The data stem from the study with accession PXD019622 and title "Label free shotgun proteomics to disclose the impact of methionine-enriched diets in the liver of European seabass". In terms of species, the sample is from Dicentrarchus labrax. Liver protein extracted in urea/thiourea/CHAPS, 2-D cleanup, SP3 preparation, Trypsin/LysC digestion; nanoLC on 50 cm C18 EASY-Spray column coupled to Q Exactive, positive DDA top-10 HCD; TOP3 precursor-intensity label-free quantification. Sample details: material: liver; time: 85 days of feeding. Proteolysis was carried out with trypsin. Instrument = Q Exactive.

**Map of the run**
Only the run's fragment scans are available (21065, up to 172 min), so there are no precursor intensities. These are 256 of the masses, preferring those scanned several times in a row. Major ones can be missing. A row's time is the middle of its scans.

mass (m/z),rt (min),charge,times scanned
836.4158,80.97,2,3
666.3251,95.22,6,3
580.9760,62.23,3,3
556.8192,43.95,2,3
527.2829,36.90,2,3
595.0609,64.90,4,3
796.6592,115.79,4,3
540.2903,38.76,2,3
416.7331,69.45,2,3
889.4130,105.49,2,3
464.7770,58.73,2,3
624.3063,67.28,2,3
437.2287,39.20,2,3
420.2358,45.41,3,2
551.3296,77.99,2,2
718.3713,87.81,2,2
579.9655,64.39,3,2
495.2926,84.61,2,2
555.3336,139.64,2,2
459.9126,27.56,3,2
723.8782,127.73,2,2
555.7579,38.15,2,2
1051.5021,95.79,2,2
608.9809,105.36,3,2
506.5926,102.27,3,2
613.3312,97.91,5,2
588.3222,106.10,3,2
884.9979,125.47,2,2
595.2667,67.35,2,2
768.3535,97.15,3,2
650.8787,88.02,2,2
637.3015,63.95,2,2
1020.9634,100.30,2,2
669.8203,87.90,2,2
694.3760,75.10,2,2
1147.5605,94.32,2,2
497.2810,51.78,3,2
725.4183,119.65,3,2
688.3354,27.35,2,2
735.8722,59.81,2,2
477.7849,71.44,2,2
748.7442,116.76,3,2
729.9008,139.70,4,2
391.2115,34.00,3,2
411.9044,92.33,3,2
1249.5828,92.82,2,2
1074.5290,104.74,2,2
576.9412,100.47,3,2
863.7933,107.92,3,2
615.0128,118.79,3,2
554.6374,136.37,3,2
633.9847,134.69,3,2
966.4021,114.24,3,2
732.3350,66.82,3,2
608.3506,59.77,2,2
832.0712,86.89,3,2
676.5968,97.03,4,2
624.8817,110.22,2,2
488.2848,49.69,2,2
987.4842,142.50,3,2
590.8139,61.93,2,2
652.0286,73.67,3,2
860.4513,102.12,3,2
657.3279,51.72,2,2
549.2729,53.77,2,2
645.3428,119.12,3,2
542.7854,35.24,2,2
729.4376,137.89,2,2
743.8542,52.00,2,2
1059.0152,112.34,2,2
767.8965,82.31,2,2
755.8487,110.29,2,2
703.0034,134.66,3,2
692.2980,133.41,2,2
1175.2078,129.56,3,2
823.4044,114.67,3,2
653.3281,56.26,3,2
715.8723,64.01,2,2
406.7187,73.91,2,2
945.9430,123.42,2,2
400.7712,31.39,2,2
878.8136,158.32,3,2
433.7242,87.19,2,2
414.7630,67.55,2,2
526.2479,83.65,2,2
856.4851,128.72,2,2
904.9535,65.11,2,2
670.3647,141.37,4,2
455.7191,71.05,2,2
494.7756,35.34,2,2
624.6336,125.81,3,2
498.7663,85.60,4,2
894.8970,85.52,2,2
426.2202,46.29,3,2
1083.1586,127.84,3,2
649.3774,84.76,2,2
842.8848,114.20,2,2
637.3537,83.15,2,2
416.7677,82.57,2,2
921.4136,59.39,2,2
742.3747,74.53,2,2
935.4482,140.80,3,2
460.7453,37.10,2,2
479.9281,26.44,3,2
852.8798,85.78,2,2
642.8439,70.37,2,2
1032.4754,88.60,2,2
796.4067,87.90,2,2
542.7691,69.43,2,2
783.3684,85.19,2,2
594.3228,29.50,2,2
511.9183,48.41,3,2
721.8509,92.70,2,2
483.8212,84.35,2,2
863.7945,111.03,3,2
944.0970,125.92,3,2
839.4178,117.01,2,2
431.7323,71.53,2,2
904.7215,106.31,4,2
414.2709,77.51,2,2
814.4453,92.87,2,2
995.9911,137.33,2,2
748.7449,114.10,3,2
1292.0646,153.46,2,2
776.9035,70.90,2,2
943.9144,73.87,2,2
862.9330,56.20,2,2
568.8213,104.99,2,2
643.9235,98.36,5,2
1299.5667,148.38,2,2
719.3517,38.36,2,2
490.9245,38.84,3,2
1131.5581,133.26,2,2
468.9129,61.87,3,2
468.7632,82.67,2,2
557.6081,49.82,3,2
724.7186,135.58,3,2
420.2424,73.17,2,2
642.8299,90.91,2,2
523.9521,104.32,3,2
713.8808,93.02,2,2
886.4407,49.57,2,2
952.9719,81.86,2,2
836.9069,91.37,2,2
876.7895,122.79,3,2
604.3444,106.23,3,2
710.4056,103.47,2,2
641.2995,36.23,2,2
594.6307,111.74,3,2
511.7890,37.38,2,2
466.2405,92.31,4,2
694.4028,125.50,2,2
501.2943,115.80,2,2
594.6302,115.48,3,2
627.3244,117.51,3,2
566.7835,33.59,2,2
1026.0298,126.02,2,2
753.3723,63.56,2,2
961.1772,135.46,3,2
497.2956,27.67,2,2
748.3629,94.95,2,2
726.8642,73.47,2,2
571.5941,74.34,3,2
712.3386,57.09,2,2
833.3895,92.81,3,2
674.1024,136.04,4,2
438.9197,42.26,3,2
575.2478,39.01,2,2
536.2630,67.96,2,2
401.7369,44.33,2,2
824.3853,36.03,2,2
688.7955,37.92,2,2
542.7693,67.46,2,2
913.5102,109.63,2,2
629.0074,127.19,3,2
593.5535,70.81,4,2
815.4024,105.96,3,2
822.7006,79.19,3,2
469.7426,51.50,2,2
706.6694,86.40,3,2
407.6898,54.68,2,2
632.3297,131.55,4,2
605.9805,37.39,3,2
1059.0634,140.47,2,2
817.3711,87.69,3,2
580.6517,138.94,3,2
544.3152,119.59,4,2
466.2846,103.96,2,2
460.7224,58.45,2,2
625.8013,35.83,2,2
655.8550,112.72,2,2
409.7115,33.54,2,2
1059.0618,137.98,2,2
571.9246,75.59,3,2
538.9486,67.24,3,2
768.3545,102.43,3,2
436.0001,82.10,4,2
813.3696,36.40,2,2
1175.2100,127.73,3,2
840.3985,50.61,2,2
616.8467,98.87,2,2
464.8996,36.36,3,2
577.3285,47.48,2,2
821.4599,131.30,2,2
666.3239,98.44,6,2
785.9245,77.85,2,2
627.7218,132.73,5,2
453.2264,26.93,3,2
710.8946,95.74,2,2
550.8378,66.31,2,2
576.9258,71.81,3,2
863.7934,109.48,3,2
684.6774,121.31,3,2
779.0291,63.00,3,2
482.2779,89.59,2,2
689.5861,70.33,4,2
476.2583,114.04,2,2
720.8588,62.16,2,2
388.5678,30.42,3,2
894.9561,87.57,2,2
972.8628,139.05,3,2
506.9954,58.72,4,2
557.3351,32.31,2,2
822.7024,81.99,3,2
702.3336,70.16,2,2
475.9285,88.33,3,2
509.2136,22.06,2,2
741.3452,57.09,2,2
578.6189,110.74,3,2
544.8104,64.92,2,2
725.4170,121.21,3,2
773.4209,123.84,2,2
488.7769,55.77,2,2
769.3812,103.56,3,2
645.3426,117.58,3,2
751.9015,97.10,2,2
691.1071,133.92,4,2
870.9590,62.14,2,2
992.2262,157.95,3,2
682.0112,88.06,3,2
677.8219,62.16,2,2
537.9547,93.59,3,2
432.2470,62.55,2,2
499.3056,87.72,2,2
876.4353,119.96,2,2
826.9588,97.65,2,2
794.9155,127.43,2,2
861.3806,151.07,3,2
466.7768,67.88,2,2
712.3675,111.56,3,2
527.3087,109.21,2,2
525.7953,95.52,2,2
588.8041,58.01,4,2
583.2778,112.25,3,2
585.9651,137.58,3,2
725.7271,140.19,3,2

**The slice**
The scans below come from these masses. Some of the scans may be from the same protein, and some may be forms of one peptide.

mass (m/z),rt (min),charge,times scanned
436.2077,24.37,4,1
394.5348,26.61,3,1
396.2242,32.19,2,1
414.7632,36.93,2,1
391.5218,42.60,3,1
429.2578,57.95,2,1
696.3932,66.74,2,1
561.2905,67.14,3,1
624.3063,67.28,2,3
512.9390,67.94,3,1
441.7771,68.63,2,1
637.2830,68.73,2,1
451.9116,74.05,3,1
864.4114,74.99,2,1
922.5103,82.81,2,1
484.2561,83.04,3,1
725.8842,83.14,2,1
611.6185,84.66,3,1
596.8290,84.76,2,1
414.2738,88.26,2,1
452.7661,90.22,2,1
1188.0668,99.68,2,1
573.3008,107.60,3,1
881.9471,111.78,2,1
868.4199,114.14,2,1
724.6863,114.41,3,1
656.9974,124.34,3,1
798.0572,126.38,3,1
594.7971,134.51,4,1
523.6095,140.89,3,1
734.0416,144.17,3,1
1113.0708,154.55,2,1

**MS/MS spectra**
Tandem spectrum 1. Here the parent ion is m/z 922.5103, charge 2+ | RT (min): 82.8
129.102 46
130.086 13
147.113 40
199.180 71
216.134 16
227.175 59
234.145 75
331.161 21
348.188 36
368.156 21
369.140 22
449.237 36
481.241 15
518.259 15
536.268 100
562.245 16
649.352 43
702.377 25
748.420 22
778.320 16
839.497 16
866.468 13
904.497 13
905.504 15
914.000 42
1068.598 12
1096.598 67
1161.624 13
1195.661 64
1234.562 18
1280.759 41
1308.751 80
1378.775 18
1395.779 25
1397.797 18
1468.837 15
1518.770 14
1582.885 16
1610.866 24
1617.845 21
Sequences that fit:
* IIVDELRQEVISTNSK | 99%
Fragment assignments: 129.102 [y1-H2O] | 130.086 [y1-NH3] | 147.113 [y1] | 199.180 [a2] | 216.134 [y2-H2O] | 227.175 [b2] | 234.145 [y2] | 331.161 [y3-NH3] | 348.188 [y3] | 449.237 [y4] | 518.259 [y5-H2O] | 536.268 [y5] | 649.352 [y6] | 702.377 [y12++] | 748.420 [y7] | 839.497 [b7] | 914.000 [p-NH3++] | 1068.598 [a9] | 1096.598 [b9] | 1161.624 [y10] | 1195.661 [b10] | 1280.759 [a11] | 1308.751 [b11] | 1395.779 [b12] | 1518.770 [y13] | 1582.885 [a14] | 1610.866 [b14] | 1617.845 [y14]

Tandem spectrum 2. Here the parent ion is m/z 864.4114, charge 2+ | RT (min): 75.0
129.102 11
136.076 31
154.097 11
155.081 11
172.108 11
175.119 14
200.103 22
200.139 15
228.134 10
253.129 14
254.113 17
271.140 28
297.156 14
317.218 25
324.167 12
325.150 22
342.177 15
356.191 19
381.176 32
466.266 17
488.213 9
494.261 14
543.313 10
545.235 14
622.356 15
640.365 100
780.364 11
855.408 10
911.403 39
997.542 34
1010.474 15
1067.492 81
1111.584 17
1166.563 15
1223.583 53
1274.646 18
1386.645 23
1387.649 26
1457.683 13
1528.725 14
Sequences that fit:
* QAAAYGVGVMAQYGGER | 99%
Fragment assignments: 136.076 [imm Y] | 172.108 [a2] | 175.119 [y1] | 200.103 [b2] | 253.129 [b3-H2O] | 254.113 [b3-NH3] | 271.140 [b3] | 324.167 [b4-H2O] | 325.150 [b4-NH3] | 342.177 [b4] | 488.213 [b5-NH3] | 545.235 [b6-NH3] | 780.364 [y7] | 855.408 [p-H2O++] | 911.403 [y8] | 1010.474 [y9] | 1067.492 [y10] | 1166.563 [y11] | 1223.583 [y12] | 1386.645 [y13] | 1387.649 [y13 isotope] | 1457.683 [y14] | 1528.725 [y15]

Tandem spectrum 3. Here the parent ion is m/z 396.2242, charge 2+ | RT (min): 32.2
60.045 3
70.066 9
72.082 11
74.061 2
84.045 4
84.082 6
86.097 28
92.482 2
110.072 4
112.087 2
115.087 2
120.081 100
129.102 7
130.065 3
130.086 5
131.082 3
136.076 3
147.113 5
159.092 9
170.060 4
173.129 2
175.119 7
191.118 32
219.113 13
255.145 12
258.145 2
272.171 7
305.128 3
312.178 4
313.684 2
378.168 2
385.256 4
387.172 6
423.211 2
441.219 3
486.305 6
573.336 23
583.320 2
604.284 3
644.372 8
Sequences that fit:
* FASTIPR | 99%
Fragment assignments: 60.045 [imm S] | 70.066 [imm P] | 74.061 [imm T] | 86.097 [imm L/I] | 112.087 [imm R-NH3] | 120.081 [imm F] | 175.119 [y1] | 191.118 [a2] | 219.113 [b2] | 255.145 [y2-NH3] | 272.171 [y2] | 313.684 [y6-H2O++] | 385.256 [y3] | 486.305 [y4] | 573.336 [y5] | 644.372 [y6]

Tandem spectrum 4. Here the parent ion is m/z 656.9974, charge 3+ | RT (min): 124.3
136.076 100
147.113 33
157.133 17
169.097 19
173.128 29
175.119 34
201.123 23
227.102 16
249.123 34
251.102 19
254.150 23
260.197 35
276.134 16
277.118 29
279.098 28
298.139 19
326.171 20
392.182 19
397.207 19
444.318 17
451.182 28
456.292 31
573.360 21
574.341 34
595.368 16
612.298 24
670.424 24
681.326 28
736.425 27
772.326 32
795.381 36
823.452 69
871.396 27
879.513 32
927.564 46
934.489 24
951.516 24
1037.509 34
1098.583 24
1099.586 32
Sequences that fit:
* APEVSQC(cam)VFQSYEAILK | 99%
Fragment assignments: 136.076 [imm Y] | 147.113 [y1] | 169.097 [b2] | 227.102 [PE internal] | 251.102 [SY internal] | 260.197 [y2] | 276.134 [FQ internal] | 298.139 [b3] | 326.171 [PEV internal] | 397.207 [b4] | 444.318 [y4] | 451.182 [SYEA internal] | 573.360 [y5] | 612.298 [b6] | 736.425 [y6] | 772.326 [b7] | 823.452 [y7] | 871.396 [b8] | 934.489 [y8-NH3] | 951.516 [y8] | 1098.583 [y9] | 1099.586 [y9 isotope]

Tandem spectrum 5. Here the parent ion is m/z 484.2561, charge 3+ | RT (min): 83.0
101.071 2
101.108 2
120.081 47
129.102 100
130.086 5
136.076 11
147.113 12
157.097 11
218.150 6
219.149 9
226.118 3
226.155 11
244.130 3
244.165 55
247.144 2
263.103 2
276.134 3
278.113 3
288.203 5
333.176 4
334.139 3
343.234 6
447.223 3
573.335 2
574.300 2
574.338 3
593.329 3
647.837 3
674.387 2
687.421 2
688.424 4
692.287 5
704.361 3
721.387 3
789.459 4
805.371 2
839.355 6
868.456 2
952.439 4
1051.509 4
Sequences that fit:
* GVFDDKGEFIVPK | 99%
Fragment assignments: 101.108 [imm K] | 120.081 [imm F] | 129.102 [a2] | 130.086 [y1-NH3] | 147.113 [y1] | 157.097 [b2] | 219.149 [VF-CO internal] | 226.155 [y2-H2O] | 244.130 [DK internal] | 244.165 [y2] | 247.144 [VF internal] | 263.103 [FD internal] | 334.139 [GEF internal] | 343.234 [y3] | 447.223 [GEFI internal] | 574.300 [y10++] | 647.837 [y11++]

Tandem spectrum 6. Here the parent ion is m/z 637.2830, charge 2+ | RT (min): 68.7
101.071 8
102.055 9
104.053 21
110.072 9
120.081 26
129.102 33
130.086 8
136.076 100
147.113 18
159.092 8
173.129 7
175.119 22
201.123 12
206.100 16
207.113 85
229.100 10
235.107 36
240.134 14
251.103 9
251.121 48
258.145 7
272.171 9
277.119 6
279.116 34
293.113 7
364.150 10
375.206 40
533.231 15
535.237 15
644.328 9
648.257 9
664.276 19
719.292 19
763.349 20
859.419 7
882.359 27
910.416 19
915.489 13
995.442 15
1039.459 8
Sequences that fit:
* AYEFVEC(cam)PMK | 99%
Fragment assignments: 102.055 [imm E] | 104.053 [imm M] | 120.081 [imm F] | 129.102 [y1-H2O] | 130.086 [y1-NH3] | 136.076 [imm Y] | 147.113 [y1] | 207.113 [a2] | 229.100 [PM internal] | 235.107 [b2] | 277.119 [EF internal] | 293.113 [YE internal] | 364.150 [b3] | 375.206 [y3] | 535.237 [y4] | 664.276 [y5] | 763.349 [y6] | 910.416 [y7] | 1039.459 [y8]

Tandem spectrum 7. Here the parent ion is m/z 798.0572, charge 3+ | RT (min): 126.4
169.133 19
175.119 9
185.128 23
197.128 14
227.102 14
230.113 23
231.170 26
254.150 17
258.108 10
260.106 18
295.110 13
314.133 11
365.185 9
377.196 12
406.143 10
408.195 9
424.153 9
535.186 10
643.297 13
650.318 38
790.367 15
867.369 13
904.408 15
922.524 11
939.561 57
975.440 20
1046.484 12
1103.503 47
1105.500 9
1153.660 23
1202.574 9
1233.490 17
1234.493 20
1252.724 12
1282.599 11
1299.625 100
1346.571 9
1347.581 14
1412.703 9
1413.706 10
Sequences that fit:
* LAMQEFM(ox)ILPVGAANFHEAMR | 55%
* LAM(ox)QEFMILPVGAANFHEAMR | 45%
Localization is not certain.
Fragment assignments (top candidate): 169.133 [PV-CO internal] | 175.119 [y1] | 185.128 [b2] | 197.128 [PV internal] | 230.113 [QE-CO internal] | 254.150 [PVG internal] | 258.108 [QE internal] | 260.106 [MQ internal] | 295.110 [FM(ox) internal] | 377.196 [y3] | 406.143 [EFM(ox)-H2O internal] | 408.195 [FM(ox)I internal] | 424.153 [EFM(ox) internal] | 643.297 [y5] | 650.318 [y12++] | 790.367 [y6] | 867.369 [b7] | 904.408 [y7] | 975.440 [y8] | 1046.484 [y9] | 1103.503 [y10] | 1202.574 [y11] | 1282.599 [y12-NH3] | 1299.625 [y12] | 1412.703 [y13] | 1413.706 [y13 isotope]

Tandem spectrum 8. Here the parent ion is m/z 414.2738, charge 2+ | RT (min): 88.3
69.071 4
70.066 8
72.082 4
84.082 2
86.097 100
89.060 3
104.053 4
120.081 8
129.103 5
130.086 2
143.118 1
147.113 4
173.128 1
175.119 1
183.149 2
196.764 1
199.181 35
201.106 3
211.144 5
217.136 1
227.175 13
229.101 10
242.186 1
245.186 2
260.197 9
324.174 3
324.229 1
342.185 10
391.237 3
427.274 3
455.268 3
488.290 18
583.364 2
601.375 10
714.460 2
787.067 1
Sequences that fit:
* IILPMIK | 99%
Fragment assignments: 70.066 [imm P] | 84.082 [imm K-NH3] | 86.097 [imm L/I] | 104.053 [imm M] | 129.103 [y1-H2O] | 130.086 [y1-NH3] | 147.113 [y1] | 183.149 [LP-CO internal] | 199.181 [a2] | 201.106 [PM-CO internal] | 211.144 [LP internal] | 227.175 [b2] | 229.101 [PM internal] | 242.186 [y2-H2O] | 260.197 [y2] | 324.229 [ILP internal] | 342.185 [LPM internal] | 391.237 [y3] | 455.268 [ILPM internal] | 488.290 [y4] | 601.375 [y5] | 714.460 [y6]

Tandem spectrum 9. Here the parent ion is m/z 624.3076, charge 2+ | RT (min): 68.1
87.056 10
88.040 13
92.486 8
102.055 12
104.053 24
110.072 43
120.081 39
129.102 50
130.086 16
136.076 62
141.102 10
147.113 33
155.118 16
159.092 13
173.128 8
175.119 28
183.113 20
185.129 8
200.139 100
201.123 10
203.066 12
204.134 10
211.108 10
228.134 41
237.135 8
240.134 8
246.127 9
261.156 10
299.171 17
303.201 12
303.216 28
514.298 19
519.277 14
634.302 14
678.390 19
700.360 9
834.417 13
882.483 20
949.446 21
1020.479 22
Sequences that fit:
* NLADSIN(deam)SEVGK | 99%
Fragment assignments: 87.056 [a1] | 88.040 [imm D] | 102.055 [imm E] | 129.102 [y1-H2O] | 130.086 [y1-NH3] | 147.113 [y1] | 200.139 [a2] | 204.134 [y2] | 211.108 [b2-NH3] | 228.134 [b2] | 299.171 [b3] | 303.201 [y3] | 519.277 [y5] | 634.302 [y6] | 834.417 [y8] | 949.446 [y9] | 1020.479 [y10]

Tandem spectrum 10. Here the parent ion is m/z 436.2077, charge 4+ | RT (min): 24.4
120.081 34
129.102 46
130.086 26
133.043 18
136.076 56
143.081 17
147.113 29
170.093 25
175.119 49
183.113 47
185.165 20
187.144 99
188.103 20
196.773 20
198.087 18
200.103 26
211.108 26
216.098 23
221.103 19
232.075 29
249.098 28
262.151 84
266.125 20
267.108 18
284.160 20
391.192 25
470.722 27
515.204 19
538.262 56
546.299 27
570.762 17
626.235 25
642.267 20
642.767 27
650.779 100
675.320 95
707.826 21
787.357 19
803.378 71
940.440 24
Sequences that fit:
* LNTIC(cam)AEHQHFESR | 99%
Fragment assignments: 120.081 [imm F] | 133.043 [imm C(cam)] | 175.119 [y1] | 188.103 [NT-CO internal] | 198.087 [NT-H2O internal] | 211.108 [b2-NH3] | 216.098 [NT internal] | 232.075 [C(cam)A internal] | 249.098 [EH-H2O internal] | 262.151 [y2] | 266.125 [HQ internal] | 267.108 [EH internal] | 391.192 [y3] | 470.722 [y7++] | 538.262 [y4] | 570.762 [y9++] | 642.267 [y10-NH3++] | 642.767 [y10-NH3++ isotope] | 650.779 [y10++] | 675.320 [y5] | 803.378 [y6] | 940.440 [y7]

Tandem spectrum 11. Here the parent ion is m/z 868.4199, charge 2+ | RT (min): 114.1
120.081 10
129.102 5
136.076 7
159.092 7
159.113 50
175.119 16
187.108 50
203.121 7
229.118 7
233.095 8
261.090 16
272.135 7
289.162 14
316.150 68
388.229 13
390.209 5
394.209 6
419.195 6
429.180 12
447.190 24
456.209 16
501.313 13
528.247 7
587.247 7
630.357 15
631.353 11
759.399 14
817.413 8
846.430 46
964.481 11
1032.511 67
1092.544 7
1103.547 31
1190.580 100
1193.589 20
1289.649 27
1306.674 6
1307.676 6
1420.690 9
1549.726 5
Sequences that fit:
* SVEMVSAWSEELVNR | 99%
Fragment assignments: 159.092 [imm W] | 159.113 [a2] | 175.119 [y1] | 187.108 [b2] | 229.118 [VE internal] | 233.095 [EM-CO internal] | 261.090 [EM internal] | 272.135 [y2-NH3] | 289.162 [y2] | 316.150 [b3] | 388.229 [y3] | 419.195 [a4] | 429.180 [b4-H2O] | 447.190 [b4] | 501.313 [y4] | 528.247 [b5-H2O] | 630.357 [y5] | 759.399 [y6] | 846.430 [y7] | 1032.511 [y8] | 1103.547 [y9] | 1190.580 [y10] | 1289.649 [y11] | 1420.690 [y12] | 1549.726 [y13]

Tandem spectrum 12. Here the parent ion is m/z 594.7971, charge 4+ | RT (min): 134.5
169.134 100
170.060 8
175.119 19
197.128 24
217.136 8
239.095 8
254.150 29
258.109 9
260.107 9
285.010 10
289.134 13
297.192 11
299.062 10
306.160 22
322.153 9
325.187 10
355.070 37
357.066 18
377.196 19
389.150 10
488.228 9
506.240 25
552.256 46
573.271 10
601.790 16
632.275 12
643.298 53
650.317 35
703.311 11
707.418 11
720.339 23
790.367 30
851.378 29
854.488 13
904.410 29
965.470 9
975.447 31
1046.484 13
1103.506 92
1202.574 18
Sequences that fit:
* LAMQEFMILPVGAANFHEAMR | 99%
Fragment assignments: 169.134 [PV-CO internal] | 175.119 [y1] | 197.128 [PV internal] | 254.150 [PVG internal] | 258.109 [QE internal] | 260.107 [MQ internal] | 289.134 [y2-NH3] | 306.160 [y2] | 322.153 [y5++] | 325.187 [PVGA internal] | 377.196 [y3] | 389.150 [MQE internal] | 488.228 [y8++] | 506.240 [y4] | 552.256 [y10++] | 573.271 [b5] | 601.790 [y11++] | 643.298 [y5] | 650.317 [y12++] | 703.311 [b6-NH3] | 720.339 [b6] | 790.367 [y6] | 851.378 [b7] | 904.410 [y7] | 975.447 [y8] | 1046.484 [y9] | 1103.506 [y10] | 1202.574 [y11]

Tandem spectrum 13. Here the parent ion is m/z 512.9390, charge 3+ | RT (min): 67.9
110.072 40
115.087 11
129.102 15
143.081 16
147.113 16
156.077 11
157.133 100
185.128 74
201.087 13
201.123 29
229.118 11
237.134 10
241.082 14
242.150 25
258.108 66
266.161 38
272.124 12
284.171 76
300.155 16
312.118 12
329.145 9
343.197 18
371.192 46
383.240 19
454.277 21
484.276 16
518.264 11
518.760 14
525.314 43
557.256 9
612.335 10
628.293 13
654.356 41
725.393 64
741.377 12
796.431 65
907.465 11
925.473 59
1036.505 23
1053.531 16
Sequences that fit:
* LAADIQEAAEAAVHK | 99%
Fragment assignments: 110.072 [imm H] | 115.087 [AA-CO internal] | 129.102 [y1-H2O] | 143.081 [AA internal] | 147.113 [y1] | 157.133 [a2] | 185.128 [b2] | 201.087 [EA internal] | 201.123 [DI-CO internal] | 229.118 [DI internal] | 237.134 [VH internal] | 242.150 [IQ internal] | 258.108 [QE internal] | 266.161 [y2-H2O] | 272.124 [EAA internal] | 284.171 [y2] | 300.155 [ADI internal] | 329.145 [QEA internal] | 343.197 [a4] | 371.192 [b4] | 383.240 [y3] | 454.277 [y4] | 484.276 [b5] | 518.264 [y10-H2O++] | 518.760 [y10-NH3++] | 525.314 [y5] | 612.335 [b6] | 654.356 [y6] | 725.393 [y7] | 741.377 [b7] | 796.431 [y8] | 907.465 [y9-H2O] | 925.473 [y9] | 1036.505 [y10-NH3] | 1053.531 [y10]

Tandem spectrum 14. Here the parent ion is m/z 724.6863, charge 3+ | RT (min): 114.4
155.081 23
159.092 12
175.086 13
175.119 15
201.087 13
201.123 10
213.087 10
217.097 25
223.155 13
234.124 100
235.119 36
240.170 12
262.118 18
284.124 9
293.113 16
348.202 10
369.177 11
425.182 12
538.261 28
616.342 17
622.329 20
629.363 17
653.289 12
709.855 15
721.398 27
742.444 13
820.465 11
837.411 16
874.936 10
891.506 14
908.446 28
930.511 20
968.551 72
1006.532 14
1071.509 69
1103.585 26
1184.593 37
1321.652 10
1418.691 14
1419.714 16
Sequences that fit:
* NFYELSPHIYALADEAYR | 99%
Fragment assignments: 175.119 [y1] | 201.087 [EA internal] | 201.123 [LS internal] | 234.124 [a2] | 235.119 [PH internal] | 262.118 [b2] | 293.113 [YE internal] | 348.202 [PHI internal] | 425.182 [b3] | 538.261 [y4] | 653.289 [y5] | 709.855 [y12++] | 837.411 [y7] | 908.446 [y8] | 1071.509 [y9] | 1184.593 [y10] | 1321.652 [y11]

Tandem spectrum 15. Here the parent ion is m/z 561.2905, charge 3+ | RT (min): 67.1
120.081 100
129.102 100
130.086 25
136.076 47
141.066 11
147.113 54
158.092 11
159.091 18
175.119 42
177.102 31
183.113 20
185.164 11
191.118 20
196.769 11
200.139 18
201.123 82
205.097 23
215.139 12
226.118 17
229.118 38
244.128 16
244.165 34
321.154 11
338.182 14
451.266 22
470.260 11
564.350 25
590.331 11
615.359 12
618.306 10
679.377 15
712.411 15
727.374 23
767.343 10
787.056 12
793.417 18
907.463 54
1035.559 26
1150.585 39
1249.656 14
Sequences that fit:
* VEGFVDKNNDLLYR | 99%
Fragment assignments: 120.081 [imm F] | 136.076 [imm Y] | 158.092 [y1-NH3] | 175.119 [y1] | 177.102 [GF-CO internal] | 201.123 [a2] | 205.097 [GF internal] | 229.118 [b2] | 244.128 [DK internal] | 321.154 [y2-NH3] | 338.182 [y2] | 451.266 [y3] | 564.350 [y4] | 679.377 [y5] | 727.374 [y12++] | 793.417 [y6] | 907.463 [y7] | 1035.559 [y8] | 1150.585 [y9] | 1249.656 [y10]

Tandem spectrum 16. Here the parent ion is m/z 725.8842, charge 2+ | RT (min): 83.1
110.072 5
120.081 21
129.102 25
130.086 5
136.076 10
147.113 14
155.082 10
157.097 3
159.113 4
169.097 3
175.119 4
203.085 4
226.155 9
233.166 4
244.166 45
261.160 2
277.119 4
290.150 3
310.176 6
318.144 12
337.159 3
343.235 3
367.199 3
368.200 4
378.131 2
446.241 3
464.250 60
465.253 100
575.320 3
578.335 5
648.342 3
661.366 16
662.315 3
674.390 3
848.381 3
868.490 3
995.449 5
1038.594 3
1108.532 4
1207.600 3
The same neutral mass as scan 5, in a different charge state and at about the same time. The peaks in common include that scan's b2, y1, y2 and y3.
Sequences that fit:
* GVFDDKGEFIVPK | 99%
Fragment assignments: 120.081 [imm F] | 129.102 [a2] | 130.086 [y1-NH3] | 147.113 [y1] | 157.097 [b2] | 226.155 [y2-H2O] | 244.166 [y2] | 343.235 [y3] | 378.131 [FDD internal] | 662.315 [b6] | 848.381 [b8] | 995.449 [b9] | 1108.532 [b10] | 1207.600 [b11]

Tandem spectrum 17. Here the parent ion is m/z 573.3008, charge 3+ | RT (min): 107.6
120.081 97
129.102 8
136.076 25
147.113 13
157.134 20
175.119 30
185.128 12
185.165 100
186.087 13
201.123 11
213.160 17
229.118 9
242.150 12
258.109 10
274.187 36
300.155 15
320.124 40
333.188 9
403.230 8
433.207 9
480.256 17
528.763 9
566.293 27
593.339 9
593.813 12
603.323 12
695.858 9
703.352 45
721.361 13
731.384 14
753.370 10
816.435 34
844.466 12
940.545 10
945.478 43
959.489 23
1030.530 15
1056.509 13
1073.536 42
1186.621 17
Sequences that fit:
* VIDGFLQELHYEVR | 99%
Fragment assignments: 120.081 [imm F] | 136.076 [imm Y] | 175.119 [y1] | 185.165 [a2] | 201.123 [ID-CO internal] | 213.160 [b2] | 229.118 [ID internal] | 242.150 [LQ internal] | 258.109 [QE internal] | 274.187 [y2] | 320.124 [DGF internal] | 403.230 [y3] | 433.207 [IDGF internal] | 528.763 [y8-NH3++] | 566.293 [y4] | 593.813 [y9++] | 695.858 [y11++] | 703.352 [y5] | 753.370 [y12++] | 816.435 [y6] | 945.478 [y7] | 1056.509 [y8-NH3] | 1073.536 [y8] | 1186.621 [y9]

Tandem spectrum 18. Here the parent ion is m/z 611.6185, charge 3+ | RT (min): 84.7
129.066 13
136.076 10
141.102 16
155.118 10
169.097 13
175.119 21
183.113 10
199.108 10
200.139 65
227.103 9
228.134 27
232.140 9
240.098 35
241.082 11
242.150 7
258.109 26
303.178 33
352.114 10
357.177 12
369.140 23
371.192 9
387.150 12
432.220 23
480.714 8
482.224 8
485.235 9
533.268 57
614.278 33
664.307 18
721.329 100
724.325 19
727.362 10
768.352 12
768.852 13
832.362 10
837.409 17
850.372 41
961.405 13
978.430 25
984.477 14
Sequences that fit:
* NIEQELQQEGMTEAGR | 99%
Fragment assignments: 129.066 [AG internal] | 175.119 [y1] | 200.139 [a2] | 228.134 [b2] | 232.140 [y2] | 240.098 [EQ-H2O internal] | 242.150 [LQ internal] | 258.109 [EQ internal] | 303.178 [y3] | 357.177 [b3] | 369.140 [EQE-H2O internal] | 371.192 [IEQ internal] | 387.150 [EQE internal] | 432.220 [y4] | 480.714 [y9-H2O++] | 485.235 [b4] | 533.268 [y5] | 614.278 [b5] | 664.307 [y6] | 721.329 [y7] | 727.362 [b6] | 832.362 [y8-H2O] | 837.409 [b7-H2O] | 850.372 [y8] | 961.405 [y9-NH3] | 978.430 [y9]

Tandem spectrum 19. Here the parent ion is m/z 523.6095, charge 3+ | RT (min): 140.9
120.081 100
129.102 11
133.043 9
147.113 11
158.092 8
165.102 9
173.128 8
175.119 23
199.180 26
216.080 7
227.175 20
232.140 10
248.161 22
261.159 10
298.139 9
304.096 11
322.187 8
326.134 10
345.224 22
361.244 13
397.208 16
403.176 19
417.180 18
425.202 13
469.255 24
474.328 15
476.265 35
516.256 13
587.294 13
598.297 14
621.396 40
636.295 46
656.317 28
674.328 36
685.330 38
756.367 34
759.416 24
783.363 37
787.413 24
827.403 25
Sequences that fit:
* IIIGMDVAASEFFR | 99%
Fragment assignments: 120.081 [imm F] | 158.092 [y1-NH3] | 175.119 [y1] | 199.180 [a2] | 227.175 [b2] | 304.096 [GMD internal] | 322.187 [y2] | 417.180 [IGMD internal] | 469.255 [y3] | 598.297 [y4] | 685.330 [y5] | 756.367 [y6] | 827.403 [y7]

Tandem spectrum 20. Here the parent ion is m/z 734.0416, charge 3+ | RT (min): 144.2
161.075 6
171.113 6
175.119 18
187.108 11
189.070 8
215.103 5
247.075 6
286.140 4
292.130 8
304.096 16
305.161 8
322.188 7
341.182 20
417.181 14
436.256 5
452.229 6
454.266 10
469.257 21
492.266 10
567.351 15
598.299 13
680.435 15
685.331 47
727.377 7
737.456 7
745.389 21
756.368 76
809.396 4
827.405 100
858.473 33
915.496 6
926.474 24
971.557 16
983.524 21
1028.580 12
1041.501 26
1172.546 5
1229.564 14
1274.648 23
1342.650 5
Compared with scan 19, the neutral mass is about 631.30 Da heavier. Shared peaks include that scan's y1, y2, y3, y4, y5, y6 and y7. Shifted by that mass: that scan's b2 to 858.473 (b8 here).
Sequences that fit:
* AGYPDKIIIGMDVAASEFFR | 99%
Fragment assignments: 161.075 [GM-CO internal] | 171.113 [IG internal] | 175.119 [y1] | 187.108 [DV-CO internal] | 189.070 [GM internal] | 215.103 [DV internal] | 247.075 [MD internal] | 286.140 [DVA internal] | 292.130 [b3] | 304.096 [GMD internal] | 305.161 [y2-NH3] | 322.188 [y2] | 341.182 [PDK internal] | 417.181 [IGMD internal] | 452.229 [y3-NH3] | 454.266 [PDKI internal] | 469.257 [y3] | 567.351 [PDKII internal] | 598.299 [y4] | 680.435 [PDKIII internal] | 685.331 [y5] | 727.377 [b7-H2O] | 745.389 [b7] | 756.368 [y6] | 809.396 [y7-H2O] | 827.405 [y7] | 858.473 [b8] | 926.474 [y8] | 971.557 [b9] | 1028.580 [b10] | 1041.501 [y9] | 1172.546 [y10] | 1229.564 [y11] | 1274.648 [b12] | 1342.650 [y12]

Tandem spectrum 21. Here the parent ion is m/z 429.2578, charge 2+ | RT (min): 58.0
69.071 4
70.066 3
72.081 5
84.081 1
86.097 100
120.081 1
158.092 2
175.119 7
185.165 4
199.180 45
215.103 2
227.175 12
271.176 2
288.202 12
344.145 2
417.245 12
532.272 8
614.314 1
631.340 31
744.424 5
Relative to scan 1, the neutral mass is about 986.51 Da lighter. Shared peaks include scan 1's b2. Moved by the same mass: that scan's y10 to 175.119 (y1 here), y13 to 532.272 (y4 here), y14 to 631.340 (y5 here).
Sequences that fit:
* IIVDELR | 98%
Fragment assignments: 72.081 [imm V] | 86.097 [imm L/I] | 158.092 [y1-NH3] | 175.119 [y1] | 199.180 [a2] | 215.103 [VD internal] | 227.175 [b2] | 271.176 [y2-NH3] | 288.202 [y2] | 344.145 [VDE internal] | 417.245 [y3] | 532.272 [y4] | 614.314 [y5-NH3] | 631.340 [y5] | 744.424 [y6]

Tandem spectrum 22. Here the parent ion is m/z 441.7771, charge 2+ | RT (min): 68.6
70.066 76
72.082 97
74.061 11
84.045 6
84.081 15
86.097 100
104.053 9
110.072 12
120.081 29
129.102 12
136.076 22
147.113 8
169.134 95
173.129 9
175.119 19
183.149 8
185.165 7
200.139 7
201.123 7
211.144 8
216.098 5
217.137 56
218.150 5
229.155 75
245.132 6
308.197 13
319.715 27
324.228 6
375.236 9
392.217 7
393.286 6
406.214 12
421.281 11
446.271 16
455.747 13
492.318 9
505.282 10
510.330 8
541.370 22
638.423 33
Sequences that fit:
* LMPPLIAK | 95%
Fragment assignments: 70.066 [imm P] | 84.081 [imm K-NH3] | 86.097 [imm L/I] | 104.053 [imm M] | 129.102 [y1-H2O] | 147.113 [y1] | 200.139 [y2-H2O] | 201.123 [y2-NH3] | 217.137 [a2] | 218.150 [y2] | 245.132 [b2] | 308.197 [PPL internal] | 319.715 [y6++] | 324.228 [PLI internal] | 421.281 [PPLI internal] | 492.318 [PPLIA internal] | 541.370 [y5] | 638.423 [y6]

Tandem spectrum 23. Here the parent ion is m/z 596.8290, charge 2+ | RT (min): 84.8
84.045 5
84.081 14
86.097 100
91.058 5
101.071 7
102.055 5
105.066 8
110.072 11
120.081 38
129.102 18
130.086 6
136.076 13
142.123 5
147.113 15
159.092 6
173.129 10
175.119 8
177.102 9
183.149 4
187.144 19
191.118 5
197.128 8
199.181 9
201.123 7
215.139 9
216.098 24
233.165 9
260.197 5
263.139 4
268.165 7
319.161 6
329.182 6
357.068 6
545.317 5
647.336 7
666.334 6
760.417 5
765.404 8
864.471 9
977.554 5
Sequences that fit:
* SQIVVAAWYR | 99%
Fragment assignments: 84.045 [imm Q-NH3] | 86.097 [imm L/I] | 101.071 [imm Q] | 136.076 [imm Y] | 159.092 [imm W] | 175.119 [y1] | 216.098 [b2] | 329.182 [b3] | 666.334 [y5] | 765.404 [y6] | 864.471 [y7] | 977.554 [y8]

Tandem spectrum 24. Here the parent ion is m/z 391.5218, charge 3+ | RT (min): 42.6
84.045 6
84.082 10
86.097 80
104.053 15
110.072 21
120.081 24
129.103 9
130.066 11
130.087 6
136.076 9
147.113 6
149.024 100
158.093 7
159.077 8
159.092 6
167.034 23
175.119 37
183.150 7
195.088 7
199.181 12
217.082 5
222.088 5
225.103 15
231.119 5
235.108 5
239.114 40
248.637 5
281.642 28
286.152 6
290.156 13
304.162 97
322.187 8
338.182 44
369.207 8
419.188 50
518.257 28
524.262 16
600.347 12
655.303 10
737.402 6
Sequences that fit:
* THVWMVDER | 99%
Fragment assignments: 84.045 [imm E-H2O] | 104.053 [imm M] | 110.072 [imm H] | 158.093 [y1-NH3] | 159.092 [imm W] | 175.119 [y1] | 239.114 [b2] | 286.152 [y2-H2O] | 304.162 [y2] | 338.182 [b3] | 419.188 [y3] | 518.257 [y4] | 524.262 [b4] | 655.303 [b5]

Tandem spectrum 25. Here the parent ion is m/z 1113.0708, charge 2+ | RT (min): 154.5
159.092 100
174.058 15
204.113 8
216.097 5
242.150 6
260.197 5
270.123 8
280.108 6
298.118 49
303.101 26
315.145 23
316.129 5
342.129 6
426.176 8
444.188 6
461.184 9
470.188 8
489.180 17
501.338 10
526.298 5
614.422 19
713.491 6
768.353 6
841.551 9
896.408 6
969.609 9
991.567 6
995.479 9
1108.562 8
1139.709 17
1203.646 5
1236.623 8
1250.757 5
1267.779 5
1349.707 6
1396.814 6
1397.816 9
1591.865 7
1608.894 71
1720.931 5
Sequences that fit:
* (ac)-MEWQPDEQGLQQVLQLLK | 99%
Fragment assignments: 159.092 [imm W] | 174.058 [b1] | 242.150 [LQ internal] | 260.197 [y2] | 298.118 [EW-H2O internal] | 303.101 [b2] | 315.145 [WQ internal] | 316.129 [EW internal] | 342.129 [PDE internal] | 426.176 [EWQ-H2O internal] | 444.188 [EWQ internal] | 461.184 [a3] | 470.188 [QPDE internal] | 489.180 [b3] | 501.338 [y4] | 614.422 [y5] | 713.491 [y6] | 841.551 [y7] | 969.609 [y8] | 1139.709 [y10] | 1250.757 [y11-NH3] | 1267.779 [y11] | 1396.814 [y12] | 1397.816 [y12 isotope] | 1591.865 [y14-NH3] | 1608.894 [y14]

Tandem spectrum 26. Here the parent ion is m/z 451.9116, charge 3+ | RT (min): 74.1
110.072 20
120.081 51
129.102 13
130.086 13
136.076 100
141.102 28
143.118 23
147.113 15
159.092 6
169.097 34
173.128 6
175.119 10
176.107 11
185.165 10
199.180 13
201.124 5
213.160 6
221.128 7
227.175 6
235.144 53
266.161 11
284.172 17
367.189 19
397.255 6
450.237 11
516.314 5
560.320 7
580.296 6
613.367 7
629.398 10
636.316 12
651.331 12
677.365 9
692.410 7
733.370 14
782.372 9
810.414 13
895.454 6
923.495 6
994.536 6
Sequences that fit:
* YVPAISYYIHK | 99%
Fragment assignments: 110.072 [imm H] | 129.102 [y1-H2O] | 130.086 [y1-NH3] | 136.076 [imm Y] | 141.102 [PA-CO internal] | 147.113 [y1] | 169.097 [PA internal] | 173.128 [IS-CO internal] | 201.124 [IS internal] | 235.144 [a2] | 266.161 [y2-H2O] | 284.172 [y2] | 397.255 [y3] | 560.320 [y4] | 677.365 [p++] | 810.414 [y6] | 923.495 [y7] | 994.536 [y8]

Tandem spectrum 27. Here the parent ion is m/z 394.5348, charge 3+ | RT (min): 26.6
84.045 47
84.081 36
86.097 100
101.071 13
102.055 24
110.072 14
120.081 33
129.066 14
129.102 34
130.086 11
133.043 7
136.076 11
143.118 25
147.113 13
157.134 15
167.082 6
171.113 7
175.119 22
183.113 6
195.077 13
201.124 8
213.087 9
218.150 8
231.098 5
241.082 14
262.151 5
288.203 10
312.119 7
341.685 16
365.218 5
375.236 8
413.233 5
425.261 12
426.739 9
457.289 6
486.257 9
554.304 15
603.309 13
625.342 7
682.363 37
Sequences that fit:
* EEAGLGAEHLR | 99%
Fragment assignments: 84.045 [imm E-H2O] | 86.097 [imm L/I] | 101.071 [AG-CO internal] | 102.055 [a1] | 110.072 [imm H] | 129.066 [AG internal] | 143.118 [GL-CO internal] | 171.113 [GL internal] | 175.119 [y1] | 231.098 [a2] | 241.082 [b2-H2O] | 288.203 [y2] | 312.119 [b3-H2O] | 341.685 [y6++] | 425.261 [y3] | 426.739 [y8++] | 554.304 [y4] | 625.342 [y5] | 682.363 [y6]

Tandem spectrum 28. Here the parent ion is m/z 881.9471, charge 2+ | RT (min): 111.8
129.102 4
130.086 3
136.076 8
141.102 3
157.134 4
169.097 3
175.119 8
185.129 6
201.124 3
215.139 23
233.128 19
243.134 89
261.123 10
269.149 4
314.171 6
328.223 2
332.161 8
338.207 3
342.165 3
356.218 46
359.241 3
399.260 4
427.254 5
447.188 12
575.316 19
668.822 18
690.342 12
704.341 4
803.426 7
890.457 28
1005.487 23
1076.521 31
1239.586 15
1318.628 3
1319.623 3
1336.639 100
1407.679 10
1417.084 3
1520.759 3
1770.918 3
Sequences that fit:
* LELAPYADSLDSEALR | 99%
Fragment assignments: 136.076 [imm Y] | 141.102 [AP-CO internal] | 157.134 [LA-CO internal] | 169.097 [AP internal] | 175.119 [y1] | 185.129 [LA internal] | 201.124 [SL internal] | 215.139 [a2] | 233.128 [PY-CO internal] | 243.134 [b2] | 261.123 [PY internal] | 314.171 [ELA internal] | 328.223 [a3] | 332.161 [APY internal] | 338.207 [b3-H2O] | 356.218 [b3] | 359.241 [y3] | 399.260 [a4] | 427.254 [b4] | 447.188 [PYAD internal] | 575.316 [y5] | 668.822 [y12++] | 690.342 [y6] | 704.341 [y13++] | 803.426 [y7] | 890.457 [y8] | 1005.487 [y9] | 1076.521 [y10] | 1239.586 [y11] | 1318.628 [y12-H2O] | 1319.623 [y12-NH3] | 1336.639 [y12] | 1407.679 [y13] | 1520.759 [y14]

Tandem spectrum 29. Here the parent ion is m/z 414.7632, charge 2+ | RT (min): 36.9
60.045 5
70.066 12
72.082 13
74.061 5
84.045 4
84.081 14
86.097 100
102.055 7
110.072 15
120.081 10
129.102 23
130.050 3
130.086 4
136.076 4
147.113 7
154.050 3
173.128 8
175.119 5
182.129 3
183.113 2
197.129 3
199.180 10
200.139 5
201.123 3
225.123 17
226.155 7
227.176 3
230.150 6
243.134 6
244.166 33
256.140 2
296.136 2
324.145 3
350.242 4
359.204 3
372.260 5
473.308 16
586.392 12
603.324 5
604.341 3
Sequences that fit:
* (ac)-SLLTKPK | 99%
Fragment assignments: 60.045 [imm S] | 70.066 [imm P] | 74.061 [imm T] | 84.081 [imm K-NH3] | 86.097 [imm L/I] | 102.055 [a1] | 129.102 [y1-H2O] | 130.050 [b1] | 130.086 [y1-NH3] | 147.113 [y1] | 199.180 [LL-CO internal] | 225.123 [b2-H2O] | 226.155 [y2-H2O] | 227.176 [LL internal] | 230.150 [TK internal] | 243.134 [b2] | 244.166 [y2] | 350.242 [y6++] | 372.260 [y3] | 473.308 [y4] | 586.392 [y5]

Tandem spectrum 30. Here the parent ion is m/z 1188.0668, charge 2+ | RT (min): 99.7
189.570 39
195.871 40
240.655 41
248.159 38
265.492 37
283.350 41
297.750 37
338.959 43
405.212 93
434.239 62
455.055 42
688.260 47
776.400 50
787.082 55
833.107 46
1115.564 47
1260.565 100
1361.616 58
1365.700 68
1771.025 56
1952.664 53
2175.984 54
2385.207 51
Sequences that fit:
* LYQLMVEHTPEEENLDWTK | 90%
Fragment assignments: 248.159 [y2] | 405.212 [b3] | 434.239 [y3] | 776.400 [y6] | 1115.564 [b9] | 1260.565 [y10] | 1361.616 [y11]

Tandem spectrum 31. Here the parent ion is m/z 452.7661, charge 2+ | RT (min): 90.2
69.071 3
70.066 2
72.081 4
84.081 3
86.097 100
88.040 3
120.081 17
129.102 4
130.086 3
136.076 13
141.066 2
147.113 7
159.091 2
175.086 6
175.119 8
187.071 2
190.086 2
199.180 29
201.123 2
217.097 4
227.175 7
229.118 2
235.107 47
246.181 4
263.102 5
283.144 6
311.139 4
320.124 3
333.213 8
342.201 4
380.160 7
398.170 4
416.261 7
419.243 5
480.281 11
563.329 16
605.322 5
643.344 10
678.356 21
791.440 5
Sequences that fit:
* LIDFGLAR | 65%
* ILDFGLAR | 30%
I/L variants: identical fragment masses.
Fragment assignments (top candidate): 86.097 [imm L/I] | 88.040 [imm D] | 120.081 [imm F] | 175.119 [y1] | 199.180 [a2] | 201.123 [ID-CO internal] | 227.175 [b2] | 229.118 [ID internal] | 235.107 [DF-CO internal] | 263.102 [DF internal] | 320.124 [DFG internal] | 342.201 [b3] | 416.261 [y4] | 563.329 [y5] | 678.356 [y6] | 791.440 [y7]

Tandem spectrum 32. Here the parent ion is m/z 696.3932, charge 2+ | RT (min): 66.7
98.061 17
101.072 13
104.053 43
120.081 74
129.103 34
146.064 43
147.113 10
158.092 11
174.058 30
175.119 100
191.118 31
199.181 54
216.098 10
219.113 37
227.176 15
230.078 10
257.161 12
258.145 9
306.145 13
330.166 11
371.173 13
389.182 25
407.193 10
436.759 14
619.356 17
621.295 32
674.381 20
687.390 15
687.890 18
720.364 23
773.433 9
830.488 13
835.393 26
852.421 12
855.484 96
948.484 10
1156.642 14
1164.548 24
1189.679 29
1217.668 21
Sequences that fit:
* FASTIPRPFTVR | 99%
Fragment assignments: 120.081 [imm F] | 158.092 [y1-NH3] | 175.119 [y1] | 191.118 [a2] | 219.113 [b2] | 257.161 [y2-NH3] | 306.145 [b3] | 389.182 [b4-H2O] | 407.193 [b4] | 436.759 [y7++] | 619.356 [y5] | 687.390 [p-H2O++] | 687.890 [p-H2O++ isotope] | 773.433 [b7] | 855.484 [y7-NH3] | 1156.642 [y10-NH3] | 1189.679 [a11] | 1217.668 [b11]

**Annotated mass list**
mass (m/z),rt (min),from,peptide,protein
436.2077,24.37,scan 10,LNTIC(cam)AEHQHFESR,myo1b
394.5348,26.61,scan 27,EEAGLGAEHLR,Bis(5'-nucleosyl)-tetraphosphatase [asymmetrical] (A0A8P4KM82)
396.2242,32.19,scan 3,FASTIPR,pah
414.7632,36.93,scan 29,(ac)-SLLTKPK,snrpd2
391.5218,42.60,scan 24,THVWMVDER,h6pd
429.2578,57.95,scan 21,IIVDELR,rack1
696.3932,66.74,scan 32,FASTIPRPFTVR,pah
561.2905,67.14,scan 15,VEGFVDKNNDLLYR,myo1b
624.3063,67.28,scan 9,NLADSIN(deam)SEVGK,pah
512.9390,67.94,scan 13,LAADIQEAAEAAVHK,h6pd
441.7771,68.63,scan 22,LMPPLIAK,Importin N-terminal domain-containing protein (A0A8P4KL75)
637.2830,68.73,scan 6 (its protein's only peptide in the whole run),AYEFVEC(cam)PMK,Holocytochrome c-type synthase (A0A8P4K4W3) (rests on one peptide)
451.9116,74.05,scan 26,YVPAISYYIHK,cpvl
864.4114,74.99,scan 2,QAAAYGVGVMAQYGGER,kpnb3
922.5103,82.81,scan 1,IIVDELRQEVISTNSK,rack1
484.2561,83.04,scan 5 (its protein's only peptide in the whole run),GVFDDKGEFIVPK,Phytanoyl-CoA dioxygenase domain-containing protein 1 (A0A8C4IE18) (rests on one peptide)
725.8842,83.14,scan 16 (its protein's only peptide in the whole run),GVFDDKGEFIVPK,Phytanoyl-CoA dioxygenase domain-containing protein 1 (A0A8C4IE18) (rests on one peptide)
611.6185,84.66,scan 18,NIEQELQQEGMTEAGR,h6pd
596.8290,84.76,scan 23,SQIVVAAWYR,myo1b
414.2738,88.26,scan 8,IILPMIK,kpnb3
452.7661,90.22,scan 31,LIDFGLAR (I or L uncertain),"Myosin light chain kinase, smooth muscle (A0A8P4KKQ7)"
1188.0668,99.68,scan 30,LYQLMVEHTPEEENLDWTK,lman2
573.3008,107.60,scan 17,VIDGFLQELHYEVR,Bis(5'-nucleosyl)-tetraphosphatase [asymmetrical] (A0A8P4KM82)
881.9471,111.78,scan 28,LELAPYADSLDSEALR,Apolipoprotein A-IV (A0A8C4DA12)
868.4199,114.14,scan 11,SVEMVSAWSEELVNR,h6pd
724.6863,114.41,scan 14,NFYELSPHIYALADEAYR,myo1b
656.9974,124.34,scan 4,APEVSQC(cam)VFQSYEAILK,ap1b1
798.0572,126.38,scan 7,LAMQEFM(ox)ILPVGAANFHEAMR (site uncertain),Beta-enolase (A0A8C4E093)
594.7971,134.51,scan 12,LAMQEFMILPVGAANFHEAMR,Beta-enolase (A0A8C4E093)
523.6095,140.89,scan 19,IIIGMDVAASEFFR,Beta-enolase (A0A8C4E093)
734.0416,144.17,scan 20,AGYPDKIIIGMDVAASEFFR,Beta-enolase (A0A8C4E093)
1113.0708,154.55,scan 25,(ac)-MEWQPDEQGLQQVLQLLK,Importin N-terminal domain-containing protein (A0A8P4KL75)

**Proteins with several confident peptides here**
- Scans 1 and 21: 2 peptides of Small ribosomal subunit protein RACK1 (rack1, A0A8P4K825). These scans cover residues 332-347 of its 384 residues.
- Scans 2 and 8: 2 peptides of Importin-5 (kpnb3, A0A8C4IUE8). These scans cover residues 350-356 and 919-935 of its 1093 residues.
- Scans 3, 9 and 32: 3 peptides of Phenylalanine-4-hydroxylase (pah, A0A8C4NXA4). These scans cover residues 410-421 and 440-451 of its 460 residues.
- Scans 7, 12, 19 and 20: 3 peptides of Beta-enolase (A0A8C4E093). These scans cover residues 190-210 and 261-280 of its 478 residues.
- Scans 10, 14, 15 and 23: 4 peptides of Unconventional myosin-Ib (myo1b, A0A8C4HEV1). These scans cover residues 73-90, 476-489, 520-533 and 727-736 of its 1166 residues.
- Scans 11, 13, 18 and 24: 4 peptides of GDH/6PGL endoplasmic bifunctional protein (h6pd, A0A8P4G5N0). These scans cover residues 128-143, 552-581 and 614-622 of its 791 residues.
- Scans 17 and 27: 2 peptides of Bis(5'-nucleosyl)-tetraphosphatase [asymmetrical] (A0A8P4KM82). These scans cover residues 135-159 of its 223 residues.
- Scans 22 and 25: 2 peptides of Importin N-terminal domain-containing protein (A0A8P4KL75). These scans cover residues 1-18 and 564-571 of its 917 residues.